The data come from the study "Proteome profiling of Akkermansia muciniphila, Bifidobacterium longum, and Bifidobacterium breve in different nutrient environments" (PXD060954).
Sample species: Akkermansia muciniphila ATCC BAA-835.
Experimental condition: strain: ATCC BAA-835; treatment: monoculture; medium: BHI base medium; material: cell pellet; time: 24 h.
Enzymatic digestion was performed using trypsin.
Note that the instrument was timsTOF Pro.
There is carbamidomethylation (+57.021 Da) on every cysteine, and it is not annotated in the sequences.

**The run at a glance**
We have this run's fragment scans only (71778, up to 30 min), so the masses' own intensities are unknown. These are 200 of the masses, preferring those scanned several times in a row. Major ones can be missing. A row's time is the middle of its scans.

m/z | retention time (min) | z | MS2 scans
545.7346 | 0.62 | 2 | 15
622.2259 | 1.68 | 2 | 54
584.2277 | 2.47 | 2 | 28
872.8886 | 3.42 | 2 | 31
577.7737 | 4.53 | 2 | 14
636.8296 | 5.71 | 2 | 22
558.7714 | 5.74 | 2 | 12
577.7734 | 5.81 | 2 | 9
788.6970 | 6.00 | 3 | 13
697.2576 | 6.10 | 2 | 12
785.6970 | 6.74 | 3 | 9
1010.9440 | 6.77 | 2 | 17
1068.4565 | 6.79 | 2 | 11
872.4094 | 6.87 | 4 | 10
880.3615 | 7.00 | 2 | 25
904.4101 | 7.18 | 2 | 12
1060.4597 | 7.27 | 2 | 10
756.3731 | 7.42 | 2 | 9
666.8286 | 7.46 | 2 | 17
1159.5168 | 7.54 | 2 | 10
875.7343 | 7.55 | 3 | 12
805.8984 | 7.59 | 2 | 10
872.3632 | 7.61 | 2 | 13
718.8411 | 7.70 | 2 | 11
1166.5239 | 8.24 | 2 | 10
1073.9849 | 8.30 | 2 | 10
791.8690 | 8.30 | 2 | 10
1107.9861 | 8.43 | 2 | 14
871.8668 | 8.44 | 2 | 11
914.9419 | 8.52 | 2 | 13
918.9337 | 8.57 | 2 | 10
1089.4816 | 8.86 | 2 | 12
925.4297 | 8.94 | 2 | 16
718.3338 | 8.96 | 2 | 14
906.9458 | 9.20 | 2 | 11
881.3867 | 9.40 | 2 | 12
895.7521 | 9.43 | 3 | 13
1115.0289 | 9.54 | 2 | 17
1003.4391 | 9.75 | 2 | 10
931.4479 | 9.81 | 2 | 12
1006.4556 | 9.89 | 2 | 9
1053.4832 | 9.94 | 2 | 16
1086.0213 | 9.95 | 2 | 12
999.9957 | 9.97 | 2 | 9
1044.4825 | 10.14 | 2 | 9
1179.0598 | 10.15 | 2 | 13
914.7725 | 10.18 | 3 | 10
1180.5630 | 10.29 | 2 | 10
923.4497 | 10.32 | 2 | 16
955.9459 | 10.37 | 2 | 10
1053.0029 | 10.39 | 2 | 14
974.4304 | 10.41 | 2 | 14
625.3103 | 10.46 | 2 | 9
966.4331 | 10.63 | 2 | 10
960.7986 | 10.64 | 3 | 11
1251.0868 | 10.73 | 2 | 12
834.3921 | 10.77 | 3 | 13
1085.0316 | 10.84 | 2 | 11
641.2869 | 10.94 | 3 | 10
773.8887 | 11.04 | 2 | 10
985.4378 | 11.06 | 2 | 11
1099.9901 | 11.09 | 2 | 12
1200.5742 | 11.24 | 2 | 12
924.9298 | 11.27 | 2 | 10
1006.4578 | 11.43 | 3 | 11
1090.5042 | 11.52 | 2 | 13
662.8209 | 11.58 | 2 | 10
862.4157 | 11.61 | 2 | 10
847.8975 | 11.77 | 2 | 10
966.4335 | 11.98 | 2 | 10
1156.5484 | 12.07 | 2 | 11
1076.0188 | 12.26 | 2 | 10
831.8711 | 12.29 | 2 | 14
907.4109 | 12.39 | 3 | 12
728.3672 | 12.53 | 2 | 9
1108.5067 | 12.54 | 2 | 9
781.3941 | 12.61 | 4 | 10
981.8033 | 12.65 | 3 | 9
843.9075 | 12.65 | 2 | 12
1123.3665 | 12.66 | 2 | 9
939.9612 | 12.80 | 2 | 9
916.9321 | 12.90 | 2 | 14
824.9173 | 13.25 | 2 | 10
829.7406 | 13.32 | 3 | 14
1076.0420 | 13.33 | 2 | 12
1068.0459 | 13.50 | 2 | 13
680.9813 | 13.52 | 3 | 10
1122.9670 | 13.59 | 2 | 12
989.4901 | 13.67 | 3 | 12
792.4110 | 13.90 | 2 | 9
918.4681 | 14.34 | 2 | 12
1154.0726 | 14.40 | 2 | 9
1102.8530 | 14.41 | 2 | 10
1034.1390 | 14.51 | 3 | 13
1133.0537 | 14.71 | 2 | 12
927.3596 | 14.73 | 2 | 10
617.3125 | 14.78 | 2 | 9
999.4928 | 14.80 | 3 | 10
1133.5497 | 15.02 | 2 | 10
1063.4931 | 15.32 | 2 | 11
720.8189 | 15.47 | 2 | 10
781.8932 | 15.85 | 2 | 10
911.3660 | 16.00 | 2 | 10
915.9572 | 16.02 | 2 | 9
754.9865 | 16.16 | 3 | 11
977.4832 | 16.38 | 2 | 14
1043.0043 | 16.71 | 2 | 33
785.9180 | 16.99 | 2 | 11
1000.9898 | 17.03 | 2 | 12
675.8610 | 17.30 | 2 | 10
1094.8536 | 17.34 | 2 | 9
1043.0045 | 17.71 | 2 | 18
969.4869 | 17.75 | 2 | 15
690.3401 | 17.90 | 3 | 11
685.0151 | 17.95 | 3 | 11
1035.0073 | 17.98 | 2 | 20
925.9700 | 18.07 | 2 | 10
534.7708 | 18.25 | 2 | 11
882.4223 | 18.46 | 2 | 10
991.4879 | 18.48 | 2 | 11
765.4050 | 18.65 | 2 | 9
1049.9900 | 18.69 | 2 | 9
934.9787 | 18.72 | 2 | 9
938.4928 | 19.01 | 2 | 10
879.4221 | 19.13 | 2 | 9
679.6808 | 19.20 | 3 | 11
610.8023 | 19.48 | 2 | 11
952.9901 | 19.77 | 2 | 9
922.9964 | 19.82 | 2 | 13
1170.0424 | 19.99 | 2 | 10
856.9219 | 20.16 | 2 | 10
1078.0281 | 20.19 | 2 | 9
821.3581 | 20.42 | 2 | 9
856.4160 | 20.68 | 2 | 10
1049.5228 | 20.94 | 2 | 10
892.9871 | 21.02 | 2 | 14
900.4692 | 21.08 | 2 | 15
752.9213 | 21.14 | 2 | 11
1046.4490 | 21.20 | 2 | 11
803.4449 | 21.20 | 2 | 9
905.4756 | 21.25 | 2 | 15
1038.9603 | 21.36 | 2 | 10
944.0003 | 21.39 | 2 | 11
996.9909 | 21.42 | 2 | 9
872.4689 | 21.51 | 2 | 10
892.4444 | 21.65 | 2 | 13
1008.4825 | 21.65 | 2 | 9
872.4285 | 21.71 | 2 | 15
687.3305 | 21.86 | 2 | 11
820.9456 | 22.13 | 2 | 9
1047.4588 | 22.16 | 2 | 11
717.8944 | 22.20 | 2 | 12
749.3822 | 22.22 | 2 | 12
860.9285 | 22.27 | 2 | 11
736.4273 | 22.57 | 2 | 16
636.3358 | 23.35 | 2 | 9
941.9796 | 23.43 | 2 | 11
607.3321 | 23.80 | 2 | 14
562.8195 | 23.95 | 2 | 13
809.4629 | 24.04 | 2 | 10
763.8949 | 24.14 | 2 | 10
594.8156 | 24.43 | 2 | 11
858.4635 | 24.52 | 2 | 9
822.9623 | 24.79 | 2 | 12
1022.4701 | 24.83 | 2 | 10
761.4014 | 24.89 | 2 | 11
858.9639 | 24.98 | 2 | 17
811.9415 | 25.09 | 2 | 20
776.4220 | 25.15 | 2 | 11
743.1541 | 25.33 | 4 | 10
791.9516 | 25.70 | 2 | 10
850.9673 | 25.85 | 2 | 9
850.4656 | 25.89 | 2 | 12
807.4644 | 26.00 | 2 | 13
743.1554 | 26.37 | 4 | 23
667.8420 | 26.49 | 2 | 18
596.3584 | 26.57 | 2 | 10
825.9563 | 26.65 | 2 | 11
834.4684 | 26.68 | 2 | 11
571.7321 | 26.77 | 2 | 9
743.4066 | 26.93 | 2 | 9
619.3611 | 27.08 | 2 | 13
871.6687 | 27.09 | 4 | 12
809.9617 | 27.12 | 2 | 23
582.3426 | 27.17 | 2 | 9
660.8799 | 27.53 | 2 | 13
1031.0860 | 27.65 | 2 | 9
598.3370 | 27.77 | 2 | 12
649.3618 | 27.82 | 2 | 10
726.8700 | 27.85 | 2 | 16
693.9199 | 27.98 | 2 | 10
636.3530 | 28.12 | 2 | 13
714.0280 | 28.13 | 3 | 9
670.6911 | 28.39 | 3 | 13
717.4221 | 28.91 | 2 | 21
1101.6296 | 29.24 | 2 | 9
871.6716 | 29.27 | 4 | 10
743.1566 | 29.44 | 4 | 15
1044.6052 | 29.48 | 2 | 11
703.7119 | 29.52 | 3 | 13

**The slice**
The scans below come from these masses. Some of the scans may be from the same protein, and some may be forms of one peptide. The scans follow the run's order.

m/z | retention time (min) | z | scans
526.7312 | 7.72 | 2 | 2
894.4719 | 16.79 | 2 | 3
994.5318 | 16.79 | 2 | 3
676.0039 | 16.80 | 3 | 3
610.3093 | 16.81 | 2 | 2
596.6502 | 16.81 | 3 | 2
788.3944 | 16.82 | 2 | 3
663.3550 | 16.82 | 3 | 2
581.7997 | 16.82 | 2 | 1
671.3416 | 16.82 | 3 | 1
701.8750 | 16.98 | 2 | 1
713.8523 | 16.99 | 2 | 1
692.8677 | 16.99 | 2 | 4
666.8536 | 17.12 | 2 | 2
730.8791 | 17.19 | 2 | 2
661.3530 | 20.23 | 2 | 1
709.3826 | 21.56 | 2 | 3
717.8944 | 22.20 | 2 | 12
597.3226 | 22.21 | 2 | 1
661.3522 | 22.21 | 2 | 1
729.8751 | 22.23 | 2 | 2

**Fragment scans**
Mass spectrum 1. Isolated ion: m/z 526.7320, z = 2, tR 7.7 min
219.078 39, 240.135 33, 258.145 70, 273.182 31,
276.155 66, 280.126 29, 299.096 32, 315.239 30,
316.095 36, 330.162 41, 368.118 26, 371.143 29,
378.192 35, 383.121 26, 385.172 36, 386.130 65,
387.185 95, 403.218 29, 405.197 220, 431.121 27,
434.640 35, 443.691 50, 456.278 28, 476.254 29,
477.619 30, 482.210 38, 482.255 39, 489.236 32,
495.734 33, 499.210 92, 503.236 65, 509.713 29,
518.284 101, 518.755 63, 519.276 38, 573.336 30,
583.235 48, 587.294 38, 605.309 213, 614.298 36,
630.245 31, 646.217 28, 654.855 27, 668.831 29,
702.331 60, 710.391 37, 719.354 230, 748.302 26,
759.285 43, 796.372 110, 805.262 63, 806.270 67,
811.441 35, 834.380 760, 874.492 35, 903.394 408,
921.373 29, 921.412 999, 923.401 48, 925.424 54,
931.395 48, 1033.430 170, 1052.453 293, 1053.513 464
Ions assigned: 276.155 -> y2 | 405.197 -> y3 | 518.284 -> y4 | 605.309 -> y5 | 719.354 -> y6 | 834.380 -> y7 | 921.412 -> y8 | 219.078 -> b2 | 258.145 -> y2-H2O | 387.185 -> y3-H2O | 587.294 -> y5-H2O | 702.331 -> y6-NH3 | 903.394 -> y8-H2O | 316.095 -> b3-H2O | 431.121 -> b4-NH3 | 630.245 -> b6-H2O | 759.285 -> b7-H2O | 1052.453 -> precursor | 330.162 -> internal SIE
Candidate peptides:
- MSDNSIEEK (high)

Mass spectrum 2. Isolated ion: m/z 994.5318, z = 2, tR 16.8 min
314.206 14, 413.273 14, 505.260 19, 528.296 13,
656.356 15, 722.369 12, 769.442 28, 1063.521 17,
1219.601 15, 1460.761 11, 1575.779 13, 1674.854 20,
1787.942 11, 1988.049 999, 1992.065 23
Ions assigned: 505.260 -> y5 | 1063.521 -> y10 | 1219.601 -> y12 | 1460.761 -> y14 | 1575.779 -> y15 | 1674.854 -> y16 | 1787.942 -> y17 | 314.206 -> b3 | 413.273 -> b4 | 528.296 -> b5 | 656.356 -> b6 | 769.442 -> b7 | 722.369 -> y14-NH3++ | 1988.049 -> precursor
Candidate peptides:
- SIIVDQLGVESDKVTADAK (fairly high)

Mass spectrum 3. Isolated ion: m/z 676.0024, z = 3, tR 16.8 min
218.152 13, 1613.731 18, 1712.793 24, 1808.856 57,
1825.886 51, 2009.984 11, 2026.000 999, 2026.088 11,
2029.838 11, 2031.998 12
Ions assigned: 218.152 -> y2 | 1613.731 -> y15 | 1712.793 -> y16 | 1825.886 -> y17 | 1808.856 -> b17 | 2026.000 -> precursor
Candidate peptides:
- SIIVDQLGVESDKVTADAK and a calcium ion in place of two protons (+37.947 Da), position not fixed by the fragments (low)

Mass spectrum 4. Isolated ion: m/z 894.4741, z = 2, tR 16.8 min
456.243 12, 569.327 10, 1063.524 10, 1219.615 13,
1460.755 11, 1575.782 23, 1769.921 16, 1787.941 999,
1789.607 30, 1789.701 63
Compared with scan 2, the neutral mass is about 200.12 Da lighter. Shared peaks include that scan's y10, y12, y14 and y15. Shifted by that mass: scan 2's b6 to 456.243 (b4 here), b7 to 569.327 (b5 here).
Ions assigned: 1063.524 -> y10 | 1219.615 -> y12 | 1460.755 -> y14 | 1575.782 -> y15 | 456.243 -> b4 | 569.327 -> b5 | 1787.941 -> precursor
Candidate peptides:
- IVDQLGVESDKVTADAK (fairly high)

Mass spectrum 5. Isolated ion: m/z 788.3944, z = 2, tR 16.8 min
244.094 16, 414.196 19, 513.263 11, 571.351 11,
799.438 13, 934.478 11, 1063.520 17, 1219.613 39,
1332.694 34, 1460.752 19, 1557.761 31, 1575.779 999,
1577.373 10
Compared with scan 4, the neutral mass is about 212.16 Da lighter. The peaks in common include scan 4's y10, y12 and y14.
Ions assigned: 934.478 -> y9 | 1063.520 -> y10 | 1219.613 -> y12 | 1332.694 -> y13 | 1460.752 -> y14 | 244.094 -> b2 | 414.196 -> b4 | 513.263 -> b5 | 1575.779 -> precursor
Candidate peptides:
- DQLGVESDKVTADAK (fairly high)

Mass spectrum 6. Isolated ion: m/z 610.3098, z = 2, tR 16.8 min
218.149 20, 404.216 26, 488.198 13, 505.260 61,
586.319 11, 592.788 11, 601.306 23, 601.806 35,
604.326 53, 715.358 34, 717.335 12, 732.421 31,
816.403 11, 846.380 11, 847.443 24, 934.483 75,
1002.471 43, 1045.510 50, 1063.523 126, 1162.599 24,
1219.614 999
Ions assigned: 218.149 -> y2 | 404.216 -> y4 | 505.260 -> y5 | 604.326 -> y6 | 732.421 -> y7 | 847.443 -> y8 | 934.483 -> y9 | 1063.523 -> y10 | 1162.599 -> y11 | 488.198 -> b5 | 715.358 -> b7 | 816.403 -> b8 | 1002.471 -> b10 | 586.319 -> y6-H2O | 1045.510 -> y10-H2O | 601.306 -> precursor-H2O++ | 601.806 -> precursor-NH3++ | 1219.614 -> precursor
Candidate peptides:
- GVESDKVTADAK (high)

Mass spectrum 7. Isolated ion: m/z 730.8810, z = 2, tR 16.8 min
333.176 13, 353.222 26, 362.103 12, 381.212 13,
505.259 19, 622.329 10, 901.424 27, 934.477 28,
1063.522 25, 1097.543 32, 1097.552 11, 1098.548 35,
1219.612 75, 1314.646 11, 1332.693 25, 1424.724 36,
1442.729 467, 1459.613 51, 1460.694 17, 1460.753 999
Relative to scan 5, this peptide measures about 115.03 Da lighter. Shared peaks include that scan's y9, y10, y12 and y13.
Ions assigned: 333.176 -> y3 | 505.259 -> y5 | 934.477 -> y9 | 1063.522 -> y10 | 1219.612 -> y12 | 1332.693 -> y13 | 1314.646 -> b13 | 381.212 -> b4-NH3 | 1460.753 -> precursor
Candidate peptides:
- QLGVESDKVTADAK (fairly high)

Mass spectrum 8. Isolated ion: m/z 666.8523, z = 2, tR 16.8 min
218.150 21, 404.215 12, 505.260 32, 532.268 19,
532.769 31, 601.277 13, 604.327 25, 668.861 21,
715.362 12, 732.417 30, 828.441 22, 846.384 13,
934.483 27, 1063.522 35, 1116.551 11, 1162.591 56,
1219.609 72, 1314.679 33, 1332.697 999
Relative to scan 6, the neutral mass is about 113.09 Da heavier. The peaks in common include that scan's y2, y4, y5, y6, y7, y9, y10 and y11. Shifted by that mass: that scan's b5 to 601.277 (b6 here), b7 to 828.441 (b8 here).
Ions assigned: 218.150 -> y2 | 404.215 -> y4 | 505.260 -> y5 | 604.327 -> y6 | 732.417 -> y7 | 934.483 -> y9 | 1063.522 -> y10 | 532.268 -> y10++ | 1162.591 -> y11 | 1219.609 -> y12 | 601.277 -> b6 | 828.441 -> b8 | 1332.697 -> precursor
Candidate peptides:
- LGVESDKVTADAK (high)

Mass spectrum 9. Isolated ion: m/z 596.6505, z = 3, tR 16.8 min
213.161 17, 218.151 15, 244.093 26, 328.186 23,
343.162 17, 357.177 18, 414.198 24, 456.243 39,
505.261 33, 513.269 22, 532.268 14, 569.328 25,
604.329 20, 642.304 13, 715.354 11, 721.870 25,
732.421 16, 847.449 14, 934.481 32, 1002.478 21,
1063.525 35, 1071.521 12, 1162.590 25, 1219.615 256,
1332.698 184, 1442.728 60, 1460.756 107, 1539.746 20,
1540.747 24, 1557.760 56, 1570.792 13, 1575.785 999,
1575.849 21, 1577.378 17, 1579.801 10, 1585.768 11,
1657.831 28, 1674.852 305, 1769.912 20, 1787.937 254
Same neutral mass as scan 4, at another charge and at about the same time. The peaks in common include scan 4's b4, b5, y10, y12, y14 and y15.
Ions assigned: 218.151 -> y2 | 505.261 -> y5 | 604.329 -> y6 | 732.421 -> y7 | 847.449 -> y8 | 934.481 -> y9 | 1063.525 -> y10 | 532.268 -> y10++ | 1162.590 -> y11 | 1219.615 -> y12 | 1332.698 -> y13 | 1460.756 -> y14 | 1575.785 -> y15 | 1674.852 -> y16 | 213.161 -> b2 | 328.186 -> b3 | 456.243 -> b4 | 569.328 -> b5 | 1570.792 -> b15 | 721.870 -> y14-H2O++ | 1557.760 -> y15-H2O | 1657.831 -> y16-NH3 | 1787.937 -> precursor | 244.093 -> internal DQ | 343.162 -> internal VDQ | 357.177 -> internal DQL | 414.198 -> internal DQLG
Candidate peptides:
- IVDQLGVESDKVTADAK (high)

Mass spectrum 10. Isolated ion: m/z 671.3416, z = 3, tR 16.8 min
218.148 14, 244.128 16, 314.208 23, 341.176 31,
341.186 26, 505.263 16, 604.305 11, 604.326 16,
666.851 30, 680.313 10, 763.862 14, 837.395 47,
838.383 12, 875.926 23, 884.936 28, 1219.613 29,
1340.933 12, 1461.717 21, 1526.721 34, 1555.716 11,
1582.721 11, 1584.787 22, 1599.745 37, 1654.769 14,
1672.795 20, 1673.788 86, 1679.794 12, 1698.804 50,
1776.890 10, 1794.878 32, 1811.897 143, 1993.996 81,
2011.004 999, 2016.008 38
Ions assigned: 218.148 -> y2 | 505.263 -> y5 | 604.326 -> y6 | 1219.613 -> y12 | 666.851 -> y13++ | 1599.745 -> y15 | 1698.804 -> y16 | 1811.897 -> y17 | 314.208 -> b3 | 680.313 -> b6 | 1794.878 -> b17 | 244.128 -> y5-H2O++ | 1582.721 -> y15-NH3 | 1776.890 -> b17-H2O
Candidate peptides:
- SIIVDQLGVESDKVTADAK with an aluminium ion in place of three protons (+23.958 Da) (unlocalised) (low)

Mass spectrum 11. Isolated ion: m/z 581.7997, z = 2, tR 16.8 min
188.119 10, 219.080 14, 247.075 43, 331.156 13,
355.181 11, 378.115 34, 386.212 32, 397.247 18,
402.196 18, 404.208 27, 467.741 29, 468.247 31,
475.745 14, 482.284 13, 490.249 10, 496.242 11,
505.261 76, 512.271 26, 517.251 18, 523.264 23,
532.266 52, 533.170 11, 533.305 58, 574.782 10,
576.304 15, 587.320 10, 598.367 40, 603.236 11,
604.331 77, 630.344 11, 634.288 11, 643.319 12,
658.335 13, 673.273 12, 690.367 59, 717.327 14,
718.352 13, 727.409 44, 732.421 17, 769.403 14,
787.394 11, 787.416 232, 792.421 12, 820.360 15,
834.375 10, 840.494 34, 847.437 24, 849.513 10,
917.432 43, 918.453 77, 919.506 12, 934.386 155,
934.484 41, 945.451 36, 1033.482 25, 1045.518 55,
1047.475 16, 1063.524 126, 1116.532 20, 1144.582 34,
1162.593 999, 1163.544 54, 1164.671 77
Against scan 6, the neutral mass is about 57.02 Da lighter. Recurring here: that scan's y4, y5, y6, y7, y8, y9 and y10. Shifted by that mass: that scan's b7 to 658.335 (b6 here), b10 to 945.451 (b9 here).
Ions assigned: 404.208 -> y4 | 505.261 -> y5 | 604.331 -> y6 | 732.421 -> y7 | 847.437 -> y8 | 934.484 -> y9 | 467.741 -> y9++ | 1063.524 -> y10 | 532.266 -> y10++ | 658.335 -> b6 | 945.451 -> b9 | 1045.518 -> y10-H2O | 523.264 -> y10-H2O++ | 630.344 -> a6 | 1162.593 -> precursor | 468.247 -> y9++ iso1
Candidate peptides:
- VESDKVTADAK (high)

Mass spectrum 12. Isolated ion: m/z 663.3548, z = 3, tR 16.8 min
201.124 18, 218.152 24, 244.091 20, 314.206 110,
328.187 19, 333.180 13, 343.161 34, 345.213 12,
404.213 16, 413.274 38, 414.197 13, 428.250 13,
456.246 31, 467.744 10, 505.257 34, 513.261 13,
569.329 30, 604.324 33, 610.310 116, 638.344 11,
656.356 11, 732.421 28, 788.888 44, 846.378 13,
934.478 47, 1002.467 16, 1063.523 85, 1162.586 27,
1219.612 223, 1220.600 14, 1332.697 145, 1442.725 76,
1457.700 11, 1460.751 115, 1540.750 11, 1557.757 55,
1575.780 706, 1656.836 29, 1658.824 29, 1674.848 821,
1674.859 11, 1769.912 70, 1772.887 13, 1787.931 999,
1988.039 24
The same neutral mass as scan 2, at another charge and at about the same time. Shared peaks include that scan's b6, y5, y10, y12, y14, y15, y16 and y17.
Ions assigned: 218.152 -> y2 | 333.180 -> y3 | 404.213 -> y4 | 505.257 -> y5 | 604.324 -> y6 | 732.421 -> y7 | 934.478 -> y9 | 467.744 -> y9++ | 1063.523 -> y10 | 1162.586 -> y11 | 1219.612 -> y12 | 610.310 -> y12++ | 1332.697 -> y13 | 1460.751 -> y14 | 1575.780 -> y15 | 1674.859 -> y16 | 1787.931 -> y17 | 201.124 -> b2 | 314.206 -> b3 | 413.274 -> b4 | 656.356 -> b6 | 1557.757 -> y15-H2O | 1656.836 -> y16-H2O | 1769.912 -> y17-H2O | 638.344 -> b6-H2O | 1988.039 -> precursor | 244.091 -> internal DQ | 328.187 -> internal IVD | 343.161 -> internal VDQ | 414.197 -> internal DQLG | 456.246 -> internal IVDQ
Candidate peptides:
- SIIVDQLGVESDKVTADAK (high)

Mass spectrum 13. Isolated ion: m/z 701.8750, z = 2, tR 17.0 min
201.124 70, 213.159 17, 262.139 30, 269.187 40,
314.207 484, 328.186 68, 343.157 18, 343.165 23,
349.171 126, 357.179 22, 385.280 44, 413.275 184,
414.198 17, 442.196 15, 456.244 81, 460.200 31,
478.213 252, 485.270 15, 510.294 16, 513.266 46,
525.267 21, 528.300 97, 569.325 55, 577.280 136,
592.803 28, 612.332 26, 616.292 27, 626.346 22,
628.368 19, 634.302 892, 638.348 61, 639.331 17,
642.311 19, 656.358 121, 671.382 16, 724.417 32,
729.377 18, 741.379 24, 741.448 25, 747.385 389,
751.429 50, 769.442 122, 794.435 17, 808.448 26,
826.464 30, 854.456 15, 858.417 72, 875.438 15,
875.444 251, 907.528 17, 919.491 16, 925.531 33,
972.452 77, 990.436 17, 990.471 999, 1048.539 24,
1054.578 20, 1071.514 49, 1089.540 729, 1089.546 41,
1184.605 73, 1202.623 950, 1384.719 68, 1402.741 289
Against scan 12, the neutral mass is about 585.31 Da lighter. Shared peaks include scan 12's b2, b3, b4 and b6. Shifted by that mass: scan 12's y9 to 349.171 (y3 here), y10 to 478.213 (y4 here), y11 to 577.280 (y5 here), y12 to 634.302 (y6 here), y13 to 747.385 (y7 here).
Ions assigned: 262.139 -> y2 | 349.171 -> y3 | 478.213 -> y4 | 577.280 -> y5 | 634.302 -> y6 | 747.385 -> y7 | 875.444 -> y8 | 990.471 -> y9 | 1089.540 -> y10 | 1202.623 -> y11 | 201.124 -> b2 | 314.207 -> b3 | 413.275 -> b4 | 528.300 -> b5 | 656.358 -> b6 | 769.442 -> b7 | 826.464 -> b8 | 925.531 -> b9 | 1054.578 -> b10 | 460.200 -> y4-H2O | 616.292 -> y6-H2O | 729.377 -> y7-H2O | 858.417 -> y8-NH3 | 972.452 -> y9-H2O | 1184.605 -> y11-H2O | 592.803 -> y11-H2O++ | 510.294 -> b5-H2O | 638.348 -> b6-H2O | 639.331 -> b6-NH3 | 751.429 -> b7-H2O | 808.448 -> b8-H2O | 907.528 -> b9-H2O | 385.280 -> a4 | 628.368 -> a6 | 741.448 -> a7 | 1402.741 -> precursor | 213.159 -> internal IV | 328.186 -> internal IVD | 357.179 -> internal DQL | 414.198 -> internal DQLG | 456.244 -> internal IVDQ
Candidate peptides:
- SIIVDQLGVESDK (high)

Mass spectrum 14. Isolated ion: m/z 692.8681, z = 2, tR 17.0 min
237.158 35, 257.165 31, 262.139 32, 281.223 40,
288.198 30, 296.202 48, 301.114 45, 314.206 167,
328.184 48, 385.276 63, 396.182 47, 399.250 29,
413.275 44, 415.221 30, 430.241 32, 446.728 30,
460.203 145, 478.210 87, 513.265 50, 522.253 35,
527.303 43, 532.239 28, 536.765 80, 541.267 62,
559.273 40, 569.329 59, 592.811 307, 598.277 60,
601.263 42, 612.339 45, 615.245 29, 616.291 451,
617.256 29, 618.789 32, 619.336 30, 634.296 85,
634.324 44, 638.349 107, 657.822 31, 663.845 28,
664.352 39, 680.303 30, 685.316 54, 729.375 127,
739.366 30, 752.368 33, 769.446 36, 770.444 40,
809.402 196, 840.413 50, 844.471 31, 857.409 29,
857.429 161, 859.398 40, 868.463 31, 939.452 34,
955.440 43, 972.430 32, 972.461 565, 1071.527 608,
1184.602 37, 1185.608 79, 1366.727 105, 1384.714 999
Relative to scan 13, this peptide measures about 18.01 Da lighter. The peaks in common include that scan's b3, b4, b7 and y2. Shifted by that mass: scan 13's y4 to 460.203, y5 to 559.273, y6 to 616.291, y7 to 729.375, y8 to 857.429.
Ions assigned: 262.139 -> y2 | 460.203 -> y4 | 559.273 -> y5 | 616.291 -> y6 | 729.375 -> y7 | 857.429 -> y8 | 972.461 -> y9 | 1071.527 -> y10 | 1184.602 -> y11 | 592.811 -> y11++ | 314.206 -> b3 | 413.275 -> b4 | 769.446 -> b7 | 598.277 -> y6-H2O | 840.413 -> y8-NH3 | 955.440 -> y9-NH3 | 638.349 -> b6-H2O | 328.184 -> internal IVD
Candidate peptides:
- SIIVDQLGVES[Dehydrated]DK (low)
- SIIVDQLGVE[Dehydrated]SDK (very low)
Positional isomers that this scan does not fully resolve.

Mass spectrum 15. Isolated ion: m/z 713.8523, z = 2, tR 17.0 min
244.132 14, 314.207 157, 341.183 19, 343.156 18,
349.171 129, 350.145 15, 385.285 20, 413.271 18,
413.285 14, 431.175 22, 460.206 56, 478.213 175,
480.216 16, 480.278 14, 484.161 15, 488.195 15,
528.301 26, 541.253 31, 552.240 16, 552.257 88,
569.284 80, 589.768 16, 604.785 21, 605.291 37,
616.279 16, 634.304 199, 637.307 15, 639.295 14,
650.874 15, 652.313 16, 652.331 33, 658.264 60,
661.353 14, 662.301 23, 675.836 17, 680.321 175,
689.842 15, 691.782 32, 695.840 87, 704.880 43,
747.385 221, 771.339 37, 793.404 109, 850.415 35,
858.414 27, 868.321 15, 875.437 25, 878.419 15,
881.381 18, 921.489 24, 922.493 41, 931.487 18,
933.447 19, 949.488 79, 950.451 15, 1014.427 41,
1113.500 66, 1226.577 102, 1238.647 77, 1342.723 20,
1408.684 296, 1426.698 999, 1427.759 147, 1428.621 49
Relative to scan 13, this peptide measures about 23.95 Da heavier. Recurring here: that scan's b3, b4, y3, y4, y6, y7 and y8. Shifted by that mass: scan 13's b5 to 552.257, b6 to 680.321, b7 to 793.404, b8 to 850.415, b9 to 949.488.
Ions assigned: 349.171 -> y3 | 478.213 -> y4 | 634.304 -> y6 | 747.385 -> y7 | 875.437 -> y8 | 1014.427 -> y9 | 1113.500 -> y10 | 1226.577 -> y11 | 314.207 -> b3 | 413.271 -> b4 | 552.257 -> b5 | 680.321 -> b6 | 793.404 -> b7 | 850.415 -> b8 | 949.488 -> b9 | 244.132 -> y2-H2O | 460.206 -> y4-H2O | 858.414 -> y8-NH3 | 604.785 -> y11-H2O++ | 605.291 -> y11-NH3++ | 662.301 -> b6-H2O | 931.487 -> b9-H2O | 921.489 -> a9 | 1426.698 -> precursor | 431.175 -> internal VESD
Candidate peptides:
- SIIVDQLGVESDK and an aluminium ion in place of three protons (+23.958 Da), position not fixed by the fragments (fairly high)

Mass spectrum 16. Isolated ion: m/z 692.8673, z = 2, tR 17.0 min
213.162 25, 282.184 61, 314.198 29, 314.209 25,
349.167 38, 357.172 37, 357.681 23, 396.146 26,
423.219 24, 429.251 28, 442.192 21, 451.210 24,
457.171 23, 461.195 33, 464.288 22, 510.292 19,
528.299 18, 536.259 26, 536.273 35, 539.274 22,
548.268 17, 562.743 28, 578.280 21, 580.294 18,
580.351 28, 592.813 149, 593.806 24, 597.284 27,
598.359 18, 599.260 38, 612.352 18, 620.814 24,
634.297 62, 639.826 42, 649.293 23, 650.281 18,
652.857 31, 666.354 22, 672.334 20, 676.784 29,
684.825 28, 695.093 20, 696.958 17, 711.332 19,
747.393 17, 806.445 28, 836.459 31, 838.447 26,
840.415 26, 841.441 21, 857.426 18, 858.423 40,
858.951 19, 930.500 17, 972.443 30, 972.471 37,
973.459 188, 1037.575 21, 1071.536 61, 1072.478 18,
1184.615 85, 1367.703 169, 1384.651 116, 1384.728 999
Compared with scan 13, this peptide measures about 18.02 Da lighter. Recurring here: scan 13's b3, y3, y6 and y7. Moved by the same mass: that scan's b5 to 510.292, y9 to 972.471, y10 to 1071.536, y11 to 1184.615.
Ions assigned: 349.167 -> y3 | 634.297 -> y6 | 747.393 -> y7 | 972.471 -> y9 | 1071.536 -> y10 | 536.273 -> y10++ | 1184.615 -> y11 | 592.813 -> y11++ | 314.209 -> b3 | 510.292 -> b5 | 461.195 -> y4-NH3 | 857.426 -> y8-H2O | 858.423 -> y8-NH3 | 1384.728 -> precursor
Candidate peptides:
- SIIVD[Dehydrated]QLGVESDK (fairly high)

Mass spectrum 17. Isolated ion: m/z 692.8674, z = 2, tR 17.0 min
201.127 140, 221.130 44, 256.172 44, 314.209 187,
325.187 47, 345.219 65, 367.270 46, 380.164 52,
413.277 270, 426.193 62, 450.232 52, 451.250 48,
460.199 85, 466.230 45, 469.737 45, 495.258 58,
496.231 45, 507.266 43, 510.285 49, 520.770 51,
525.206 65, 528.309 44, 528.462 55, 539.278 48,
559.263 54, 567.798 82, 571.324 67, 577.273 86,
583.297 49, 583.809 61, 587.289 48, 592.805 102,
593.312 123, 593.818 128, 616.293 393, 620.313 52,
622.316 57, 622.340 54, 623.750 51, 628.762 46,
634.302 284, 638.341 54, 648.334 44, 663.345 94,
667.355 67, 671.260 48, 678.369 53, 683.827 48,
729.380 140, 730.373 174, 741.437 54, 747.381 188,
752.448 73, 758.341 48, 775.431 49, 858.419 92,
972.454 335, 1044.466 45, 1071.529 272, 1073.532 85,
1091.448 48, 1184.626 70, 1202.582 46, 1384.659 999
Same precursor as scan 16 and at about the same time. Shared peaks include scan 16's b3, b5, y6, y7, y9, y10, y11 and y11++.
Ions assigned: 577.273 -> y5 | 634.302 -> y6 | 747.381 -> y7 | 972.454 -> y9 | 1071.529 -> y10 | 1184.626 -> y11 | 592.805 -> y11++ | 201.127 -> b2 | 314.209 -> b3 | 413.277 -> b4 | 510.285 -> b5 | 638.341 -> b6 | 460.199 -> y4-H2O | 559.263 -> y5-H2O | 616.293 -> y6-H2O | 729.380 -> y7-H2O | 730.373 -> y7-NH3 | 858.419 -> y8-NH3 | 583.809 -> y11-H2O++ | 593.312 -> y11++ iso1 | 593.818 -> y11++ iso2
Candidate peptides:
- SIIVD[Dehydrated]QLGVESDK (low)
- SIIVDQLGVES[Dehydrated]DK (very low)
- SIIVDQLGVESD[Dehydrated]K (very low)
- SIIVDQLGVE[Dehydrated]SDK (very low)
Positional isomers that this scan does not fully resolve.

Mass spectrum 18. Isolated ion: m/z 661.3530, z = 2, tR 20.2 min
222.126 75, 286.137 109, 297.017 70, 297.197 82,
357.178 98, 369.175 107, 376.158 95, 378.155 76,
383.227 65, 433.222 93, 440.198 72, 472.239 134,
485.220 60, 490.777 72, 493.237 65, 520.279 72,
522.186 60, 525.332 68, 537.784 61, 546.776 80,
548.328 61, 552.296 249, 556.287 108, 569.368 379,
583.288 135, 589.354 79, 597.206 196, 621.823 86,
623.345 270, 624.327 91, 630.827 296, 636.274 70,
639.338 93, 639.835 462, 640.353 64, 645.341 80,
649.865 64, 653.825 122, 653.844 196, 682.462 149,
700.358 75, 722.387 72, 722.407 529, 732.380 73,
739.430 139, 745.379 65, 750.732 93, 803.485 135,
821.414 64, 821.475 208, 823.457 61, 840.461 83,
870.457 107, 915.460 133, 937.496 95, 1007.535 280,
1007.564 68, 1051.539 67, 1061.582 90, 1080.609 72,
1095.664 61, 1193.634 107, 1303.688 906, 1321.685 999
Ions assigned: 552.296 -> y4 | 623.345 -> y5 | 722.407 -> y6 | 821.475 -> y7 | 1007.535 -> y9 | 1193.634 -> y11 | 369.175 -> b4-NH3 | 915.460 -> b9-H2O
Candidate peptides:
- QSVADVVAYIEK (high)

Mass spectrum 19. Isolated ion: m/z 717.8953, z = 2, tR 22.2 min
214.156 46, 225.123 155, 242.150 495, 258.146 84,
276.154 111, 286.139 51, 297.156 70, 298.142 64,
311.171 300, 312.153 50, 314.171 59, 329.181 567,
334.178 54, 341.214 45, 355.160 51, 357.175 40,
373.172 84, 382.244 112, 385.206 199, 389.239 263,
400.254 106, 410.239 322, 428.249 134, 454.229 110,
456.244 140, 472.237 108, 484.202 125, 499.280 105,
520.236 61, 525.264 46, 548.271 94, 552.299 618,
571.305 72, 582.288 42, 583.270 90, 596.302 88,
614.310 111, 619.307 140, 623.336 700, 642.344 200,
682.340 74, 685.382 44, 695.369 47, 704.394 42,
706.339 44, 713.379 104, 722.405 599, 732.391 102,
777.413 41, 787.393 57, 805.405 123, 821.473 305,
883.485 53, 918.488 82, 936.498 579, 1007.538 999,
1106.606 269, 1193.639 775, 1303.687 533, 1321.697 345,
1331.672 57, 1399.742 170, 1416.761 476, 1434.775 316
Against scan 18, the neutral mass is about 113.08 Da heavier. Shared peaks include that scan's y4, y5, y6, y7, y9 and y11.
Ions assigned: 276.154 -> y2 | 389.239 -> y3 | 552.299 -> y4 | 623.336 -> y5 | 722.405 -> y6 | 821.473 -> y7 | 936.498 -> y8 | 1007.538 -> y9 | 1106.606 -> y10 | 1193.639 -> y11 | 1321.697 -> y12 | 242.150 -> b2 | 329.181 -> b3 | 428.249 -> b4 | 499.280 -> b5 | 614.310 -> b6 | 713.379 -> b7 | 883.485 -> b9 | 258.146 -> y2-H2O | 704.394 -> y6-H2O | 918.488 -> y8-H2O | 1303.687 -> y12-H2O | 225.123 -> b2-NH3 | 311.171 -> b3-H2O | 312.153 -> b3-NH3 | 410.239 -> b4-H2O | 596.302 -> b6-H2O | 695.369 -> b7-H2O | 214.156 -> a2 | 400.254 -> a4 | 685.382 -> a7 | 1434.775 -> precursor | 286.139 -> internal VAD | 314.171 -> internal DVV | 373.172 -> internal SVAD | 385.206 -> internal VADV
Candidate peptides:
- LQSVADVVAYIEK (high)

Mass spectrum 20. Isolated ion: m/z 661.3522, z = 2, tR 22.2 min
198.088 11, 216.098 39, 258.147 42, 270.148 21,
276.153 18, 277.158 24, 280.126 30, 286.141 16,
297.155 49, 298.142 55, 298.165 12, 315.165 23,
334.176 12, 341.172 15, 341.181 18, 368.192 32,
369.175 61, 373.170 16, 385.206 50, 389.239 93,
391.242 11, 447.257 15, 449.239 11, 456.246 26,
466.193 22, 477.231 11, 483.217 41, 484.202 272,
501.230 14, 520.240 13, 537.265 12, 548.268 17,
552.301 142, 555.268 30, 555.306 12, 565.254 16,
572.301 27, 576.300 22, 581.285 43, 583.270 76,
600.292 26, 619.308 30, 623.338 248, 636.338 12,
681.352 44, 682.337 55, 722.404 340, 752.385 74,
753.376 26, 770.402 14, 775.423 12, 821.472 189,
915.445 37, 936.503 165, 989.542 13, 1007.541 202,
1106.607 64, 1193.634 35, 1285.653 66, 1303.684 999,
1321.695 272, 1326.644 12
The same precursor as scan 18, but 2 min later. Recurring here: scan 18's y4, y5, y6, y7, y9 and y11.
Ions assigned: 276.153 -> y2 | 389.239 -> y3 | 552.301 -> y4 | 623.338 -> y5 | 722.404 -> y6 | 821.472 -> y7 | 936.503 -> y8 | 1007.541 -> y9 | 1106.607 -> y10 | 1193.634 -> y11 | 216.098 -> b2 | 315.165 -> b3 | 501.230 -> b5 | 600.292 -> b6 | 770.402 -> b8 | 258.147 -> y2-H2O | 198.088 -> b2-H2O | 297.155 -> b3-H2O | 298.142 -> b3-NH3 | 368.192 -> b4-H2O | 369.175 -> b4-NH3 | 483.217 -> b5-H2O | 484.202 -> b5-NH3 | 583.270 -> b6-NH3 | 681.352 -> b7-H2O | 682.337 -> b7-NH3 | 752.385 -> b8-H2O | 753.376 -> b8-NH3 | 915.445 -> b9-H2O | 572.301 -> a6 | 1321.695 -> precursor | 286.141 -> internal VAD | 334.176 -> internal VAY | 373.170 -> internal SVAD | 385.206 -> internal VADV | 447.257 -> internal VAYI | 477.231 -> internal AYIE
Candidate peptides:
- QSVADVVAYIEK (high)

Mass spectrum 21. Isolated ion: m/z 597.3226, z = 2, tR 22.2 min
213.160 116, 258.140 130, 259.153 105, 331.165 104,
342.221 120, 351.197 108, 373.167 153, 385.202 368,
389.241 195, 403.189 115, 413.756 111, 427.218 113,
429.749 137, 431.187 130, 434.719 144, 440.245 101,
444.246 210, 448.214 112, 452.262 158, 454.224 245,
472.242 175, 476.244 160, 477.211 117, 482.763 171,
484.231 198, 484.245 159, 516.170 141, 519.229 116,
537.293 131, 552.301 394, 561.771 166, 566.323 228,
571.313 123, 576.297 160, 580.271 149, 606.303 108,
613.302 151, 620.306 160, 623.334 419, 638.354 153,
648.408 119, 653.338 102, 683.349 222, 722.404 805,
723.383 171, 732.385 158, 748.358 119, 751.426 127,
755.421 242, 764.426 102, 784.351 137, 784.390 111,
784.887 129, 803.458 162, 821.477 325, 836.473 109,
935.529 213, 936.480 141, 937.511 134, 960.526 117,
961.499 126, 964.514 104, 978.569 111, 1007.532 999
Relative to scan 20, this peptide measures about 128.06 Da lighter. Recurring here: scan 20's y3, y4, y5, y6, y7 and y9. Shifted by that mass: that scan's b5 to 373.167 (b4 here), b6 to 472.242 (b5 here).
Ions assigned: 389.241 -> y3 | 552.301 -> y4 | 623.334 -> y5 | 722.404 -> y6 | 821.477 -> y7 | 1007.532 -> y9 | 258.140 -> b3 | 373.167 -> b4 | 472.242 -> b5 | 571.313 -> b6 | 606.303 -> y5-NH3 | 803.458 -> y7-H2O | 454.224 -> b5-H2O | 444.246 -> a5
Candidate peptides:
- SVADVVAYIEK (high)

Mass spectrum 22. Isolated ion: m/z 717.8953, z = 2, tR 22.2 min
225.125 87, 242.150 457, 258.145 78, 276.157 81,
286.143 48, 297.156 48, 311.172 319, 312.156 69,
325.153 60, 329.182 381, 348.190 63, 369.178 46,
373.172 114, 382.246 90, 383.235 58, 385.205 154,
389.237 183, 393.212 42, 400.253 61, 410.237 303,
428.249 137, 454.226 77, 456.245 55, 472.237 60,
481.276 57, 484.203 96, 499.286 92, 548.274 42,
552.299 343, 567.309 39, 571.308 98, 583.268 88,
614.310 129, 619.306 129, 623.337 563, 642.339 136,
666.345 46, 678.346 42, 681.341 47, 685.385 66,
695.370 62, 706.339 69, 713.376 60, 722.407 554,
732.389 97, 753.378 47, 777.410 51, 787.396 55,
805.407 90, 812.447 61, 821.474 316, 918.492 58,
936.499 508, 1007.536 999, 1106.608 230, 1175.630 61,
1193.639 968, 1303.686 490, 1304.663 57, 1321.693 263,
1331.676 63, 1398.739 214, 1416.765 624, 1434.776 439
The same precursor as scan 19 and at about the same time. Recurring here: that scan's y5, y6, y7, y8, y9, y10, y11 and y12.
Ions assigned: 276.157 -> y2 | 389.237 -> y3 | 552.299 -> y4 | 623.337 -> y5 | 722.407 -> y6 | 821.474 -> y7 | 936.499 -> y8 | 1007.536 -> y9 | 1106.608 -> y10 | 1193.639 -> y11 | 1321.693 -> y12 | 242.150 -> b2 | 329.182 -> b3 | 428.249 -> b4 | 499.286 -> b5 | 614.310 -> b6 | 713.376 -> b7 | 812.447 -> b8 | 258.145 -> y2-H2O | 918.492 -> y8-H2O | 1175.630 -> y11-H2O | 1303.686 -> y12-H2O | 1304.663 -> y12-NH3 | 225.125 -> b2-NH3 | 311.172 -> b3-H2O | 312.156 -> b3-NH3 | 410.237 -> b4-H2O | 481.276 -> b5-H2O | 695.370 -> b7-H2O | 400.253 -> a4 | 685.385 -> a7 | 1434.776 -> precursor | 348.190 -> internal AYI | 373.172 -> internal SVAD | 385.205 -> internal VADV
Candidate peptides:
- LQSVADVVAYIEK (high)

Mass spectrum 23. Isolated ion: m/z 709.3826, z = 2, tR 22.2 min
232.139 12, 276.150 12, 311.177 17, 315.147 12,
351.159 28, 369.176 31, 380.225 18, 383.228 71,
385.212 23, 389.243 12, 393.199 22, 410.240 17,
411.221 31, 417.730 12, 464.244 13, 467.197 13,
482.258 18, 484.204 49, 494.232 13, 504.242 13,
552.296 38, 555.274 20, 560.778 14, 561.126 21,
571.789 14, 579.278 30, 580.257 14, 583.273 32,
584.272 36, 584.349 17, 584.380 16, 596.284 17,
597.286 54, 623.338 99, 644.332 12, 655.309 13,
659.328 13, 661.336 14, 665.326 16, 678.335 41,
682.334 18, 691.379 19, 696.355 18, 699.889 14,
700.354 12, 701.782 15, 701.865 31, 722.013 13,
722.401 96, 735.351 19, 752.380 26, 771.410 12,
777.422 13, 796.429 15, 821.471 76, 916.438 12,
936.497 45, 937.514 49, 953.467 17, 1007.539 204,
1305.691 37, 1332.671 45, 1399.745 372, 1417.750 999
Against scan 19, the neutral mass is about 17.03 Da lighter. Shared peaks include scan 19's y2, y3, y4, y5, y6, y7, y8 and y9. Moved by the same mass: that scan's b4 to 411.221, b5 to 482.258, b6 to 597.286, b7 to 696.355.
Ions assigned: 276.150 -> y2 | 389.243 -> y3 | 552.296 -> y4 | 623.338 -> y5 | 722.401 -> y6 | 821.471 -> y7 | 936.497 -> y8 | 1007.539 -> y9 | 411.221 -> b4 | 482.258 -> b5 | 597.286 -> b6 | 696.355 -> b7 | 644.332 -> y12-NH3++ | 464.244 -> b5-H2O | 579.278 -> b6-H2O | 580.257 -> b6-NH3 | 678.335 -> b7-H2O | 777.422 -> b8-H2O | 383.228 -> a4 | 1417.750 -> precursor | 369.176 -> internal Q[Ammonia-loss]SVA
Candidate peptides:
- LQ[Ammonia-loss]SVADVVAYIEK (medium)

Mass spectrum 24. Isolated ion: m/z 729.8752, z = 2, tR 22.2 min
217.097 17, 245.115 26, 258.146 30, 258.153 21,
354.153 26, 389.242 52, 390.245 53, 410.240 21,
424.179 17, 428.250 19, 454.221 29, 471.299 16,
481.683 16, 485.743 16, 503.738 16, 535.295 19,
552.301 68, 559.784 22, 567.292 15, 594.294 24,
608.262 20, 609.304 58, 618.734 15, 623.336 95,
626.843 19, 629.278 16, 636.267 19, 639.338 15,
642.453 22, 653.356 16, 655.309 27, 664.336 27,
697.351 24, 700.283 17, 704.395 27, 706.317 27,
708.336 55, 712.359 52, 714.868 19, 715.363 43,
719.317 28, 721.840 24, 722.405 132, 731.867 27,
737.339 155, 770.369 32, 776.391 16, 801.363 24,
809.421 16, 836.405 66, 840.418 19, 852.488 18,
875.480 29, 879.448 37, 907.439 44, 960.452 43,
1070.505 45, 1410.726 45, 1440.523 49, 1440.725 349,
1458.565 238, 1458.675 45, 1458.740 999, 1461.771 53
Relative to scan 19, the neutral mass is about 23.96 Da heavier. Recurring here: that scan's b4, y3, y4, y5 and y6. Moved by the same mass: scan 19's b7 to 737.339, b9 to 907.439, y8 to 960.452.
Ions assigned: 389.242 -> y3 | 552.301 -> y4 | 623.336 -> y5 | 722.405 -> y6 | 960.452 -> y8 | 609.304 -> y11++ | 428.250 -> b4 | 737.339 -> b7 | 836.405 -> b8 | 907.439 -> b9 | 1070.505 -> b10 | 258.146 -> y2-H2O | 704.395 -> y6-H2O | 664.336 -> y12-H2O++ | 410.240 -> b4-H2O | 719.317 -> b7-H2O | 879.448 -> a9 | 1458.740 -> precursor
Candidate peptides:
- LQSVADVVAYIEK with an aluminium ion in place of three protons (+23.958 Da); the site is not settled (fairly high)

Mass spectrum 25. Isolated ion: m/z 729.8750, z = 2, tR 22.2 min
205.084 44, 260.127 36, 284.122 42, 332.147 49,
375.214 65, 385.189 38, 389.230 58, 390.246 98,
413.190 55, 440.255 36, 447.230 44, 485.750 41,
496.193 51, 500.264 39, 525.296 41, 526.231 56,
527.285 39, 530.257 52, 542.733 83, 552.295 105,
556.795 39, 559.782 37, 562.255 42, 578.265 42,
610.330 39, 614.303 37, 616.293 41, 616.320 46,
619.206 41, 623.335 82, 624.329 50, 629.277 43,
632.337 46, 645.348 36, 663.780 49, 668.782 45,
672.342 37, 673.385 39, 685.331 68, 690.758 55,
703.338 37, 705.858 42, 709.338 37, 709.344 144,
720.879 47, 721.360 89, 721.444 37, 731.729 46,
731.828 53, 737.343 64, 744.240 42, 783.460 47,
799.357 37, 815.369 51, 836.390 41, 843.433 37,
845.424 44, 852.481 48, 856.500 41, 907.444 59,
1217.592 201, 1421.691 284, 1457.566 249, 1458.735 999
Same neutral mass and time as scan 24, whose b7, b8, b9, y4 and y5 are here too. So this is probably the same peptide, although on its own this scan gives no match.
Ions assigned: no ion series assigned
Candidate peptides: unidentified

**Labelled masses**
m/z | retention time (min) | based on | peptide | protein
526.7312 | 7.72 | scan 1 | MSDNSIEEK | acpP
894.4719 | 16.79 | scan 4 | IVDQLGVESDKVTADAK | acpP
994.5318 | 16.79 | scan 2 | SIIVDQLGVESDKVTADAK | acpP
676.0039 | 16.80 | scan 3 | SIIVDQLGVESDKVTADAK with a calcium ion in place of two protons (+37.947 Da); the site is not settled (only a guess) | acpP, if the peptide is right
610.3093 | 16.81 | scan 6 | GVESDKVTADAK | acpP
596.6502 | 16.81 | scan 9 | IVDQLGVESDKVTADAK | acpP
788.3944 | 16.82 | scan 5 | DQLGVESDKVTADAK | acpP
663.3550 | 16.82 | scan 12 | SIIVDQLGVESDKVTADAK | acpP
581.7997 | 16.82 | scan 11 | VESDKVTADAK | acpP
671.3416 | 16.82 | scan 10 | SIIVDQLGVESDKVTADAK plus an aluminium ion in place of three protons (+23.958 Da), site not determined (only a guess) | acpP, if the peptide is right
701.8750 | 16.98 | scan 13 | SIIVDQLGVESDK | acpP
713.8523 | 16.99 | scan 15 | SIIVDQLGVESDK with an aluminium ion in place of three protons (+23.958 Da); the site is not settled | acpP
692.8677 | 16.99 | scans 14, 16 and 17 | SIIVD[Dehydrated]QLGVESDK | acpP
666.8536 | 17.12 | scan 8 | LGVESDKVTADAK | acpP
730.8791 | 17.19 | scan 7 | QLGVESDKVTADAK | acpP
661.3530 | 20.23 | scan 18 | QSVADVVAYIEK | acpP
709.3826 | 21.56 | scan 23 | LQ[Ammonia-loss]SVADVVAYIEK (uncertain) | acpP, if the peptide is right
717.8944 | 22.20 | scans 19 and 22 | LQSVADVVAYIEK | acpP
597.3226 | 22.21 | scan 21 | SVADVVAYIEK | acpP
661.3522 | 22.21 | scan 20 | QSVADVVAYIEK | acpP
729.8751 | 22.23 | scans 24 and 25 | LQSVADVVAYIEK + an aluminium ion in place of three protons (+23.958 Da) (site open) | acpP

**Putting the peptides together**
- Scans 1, 2, 4, 5, 6, 7, 8, 9, 11, 12, 13, 15, 16, 17, 18, 19, 20, 21, 22 and 24: 12 peptides of Acyl carrier protein (acpP, B2UQS2). These scans cover residues 1-9, 12-30 and 65-77 of its 80 residues. Scans 3, 10, 14 and 23 may belong here too.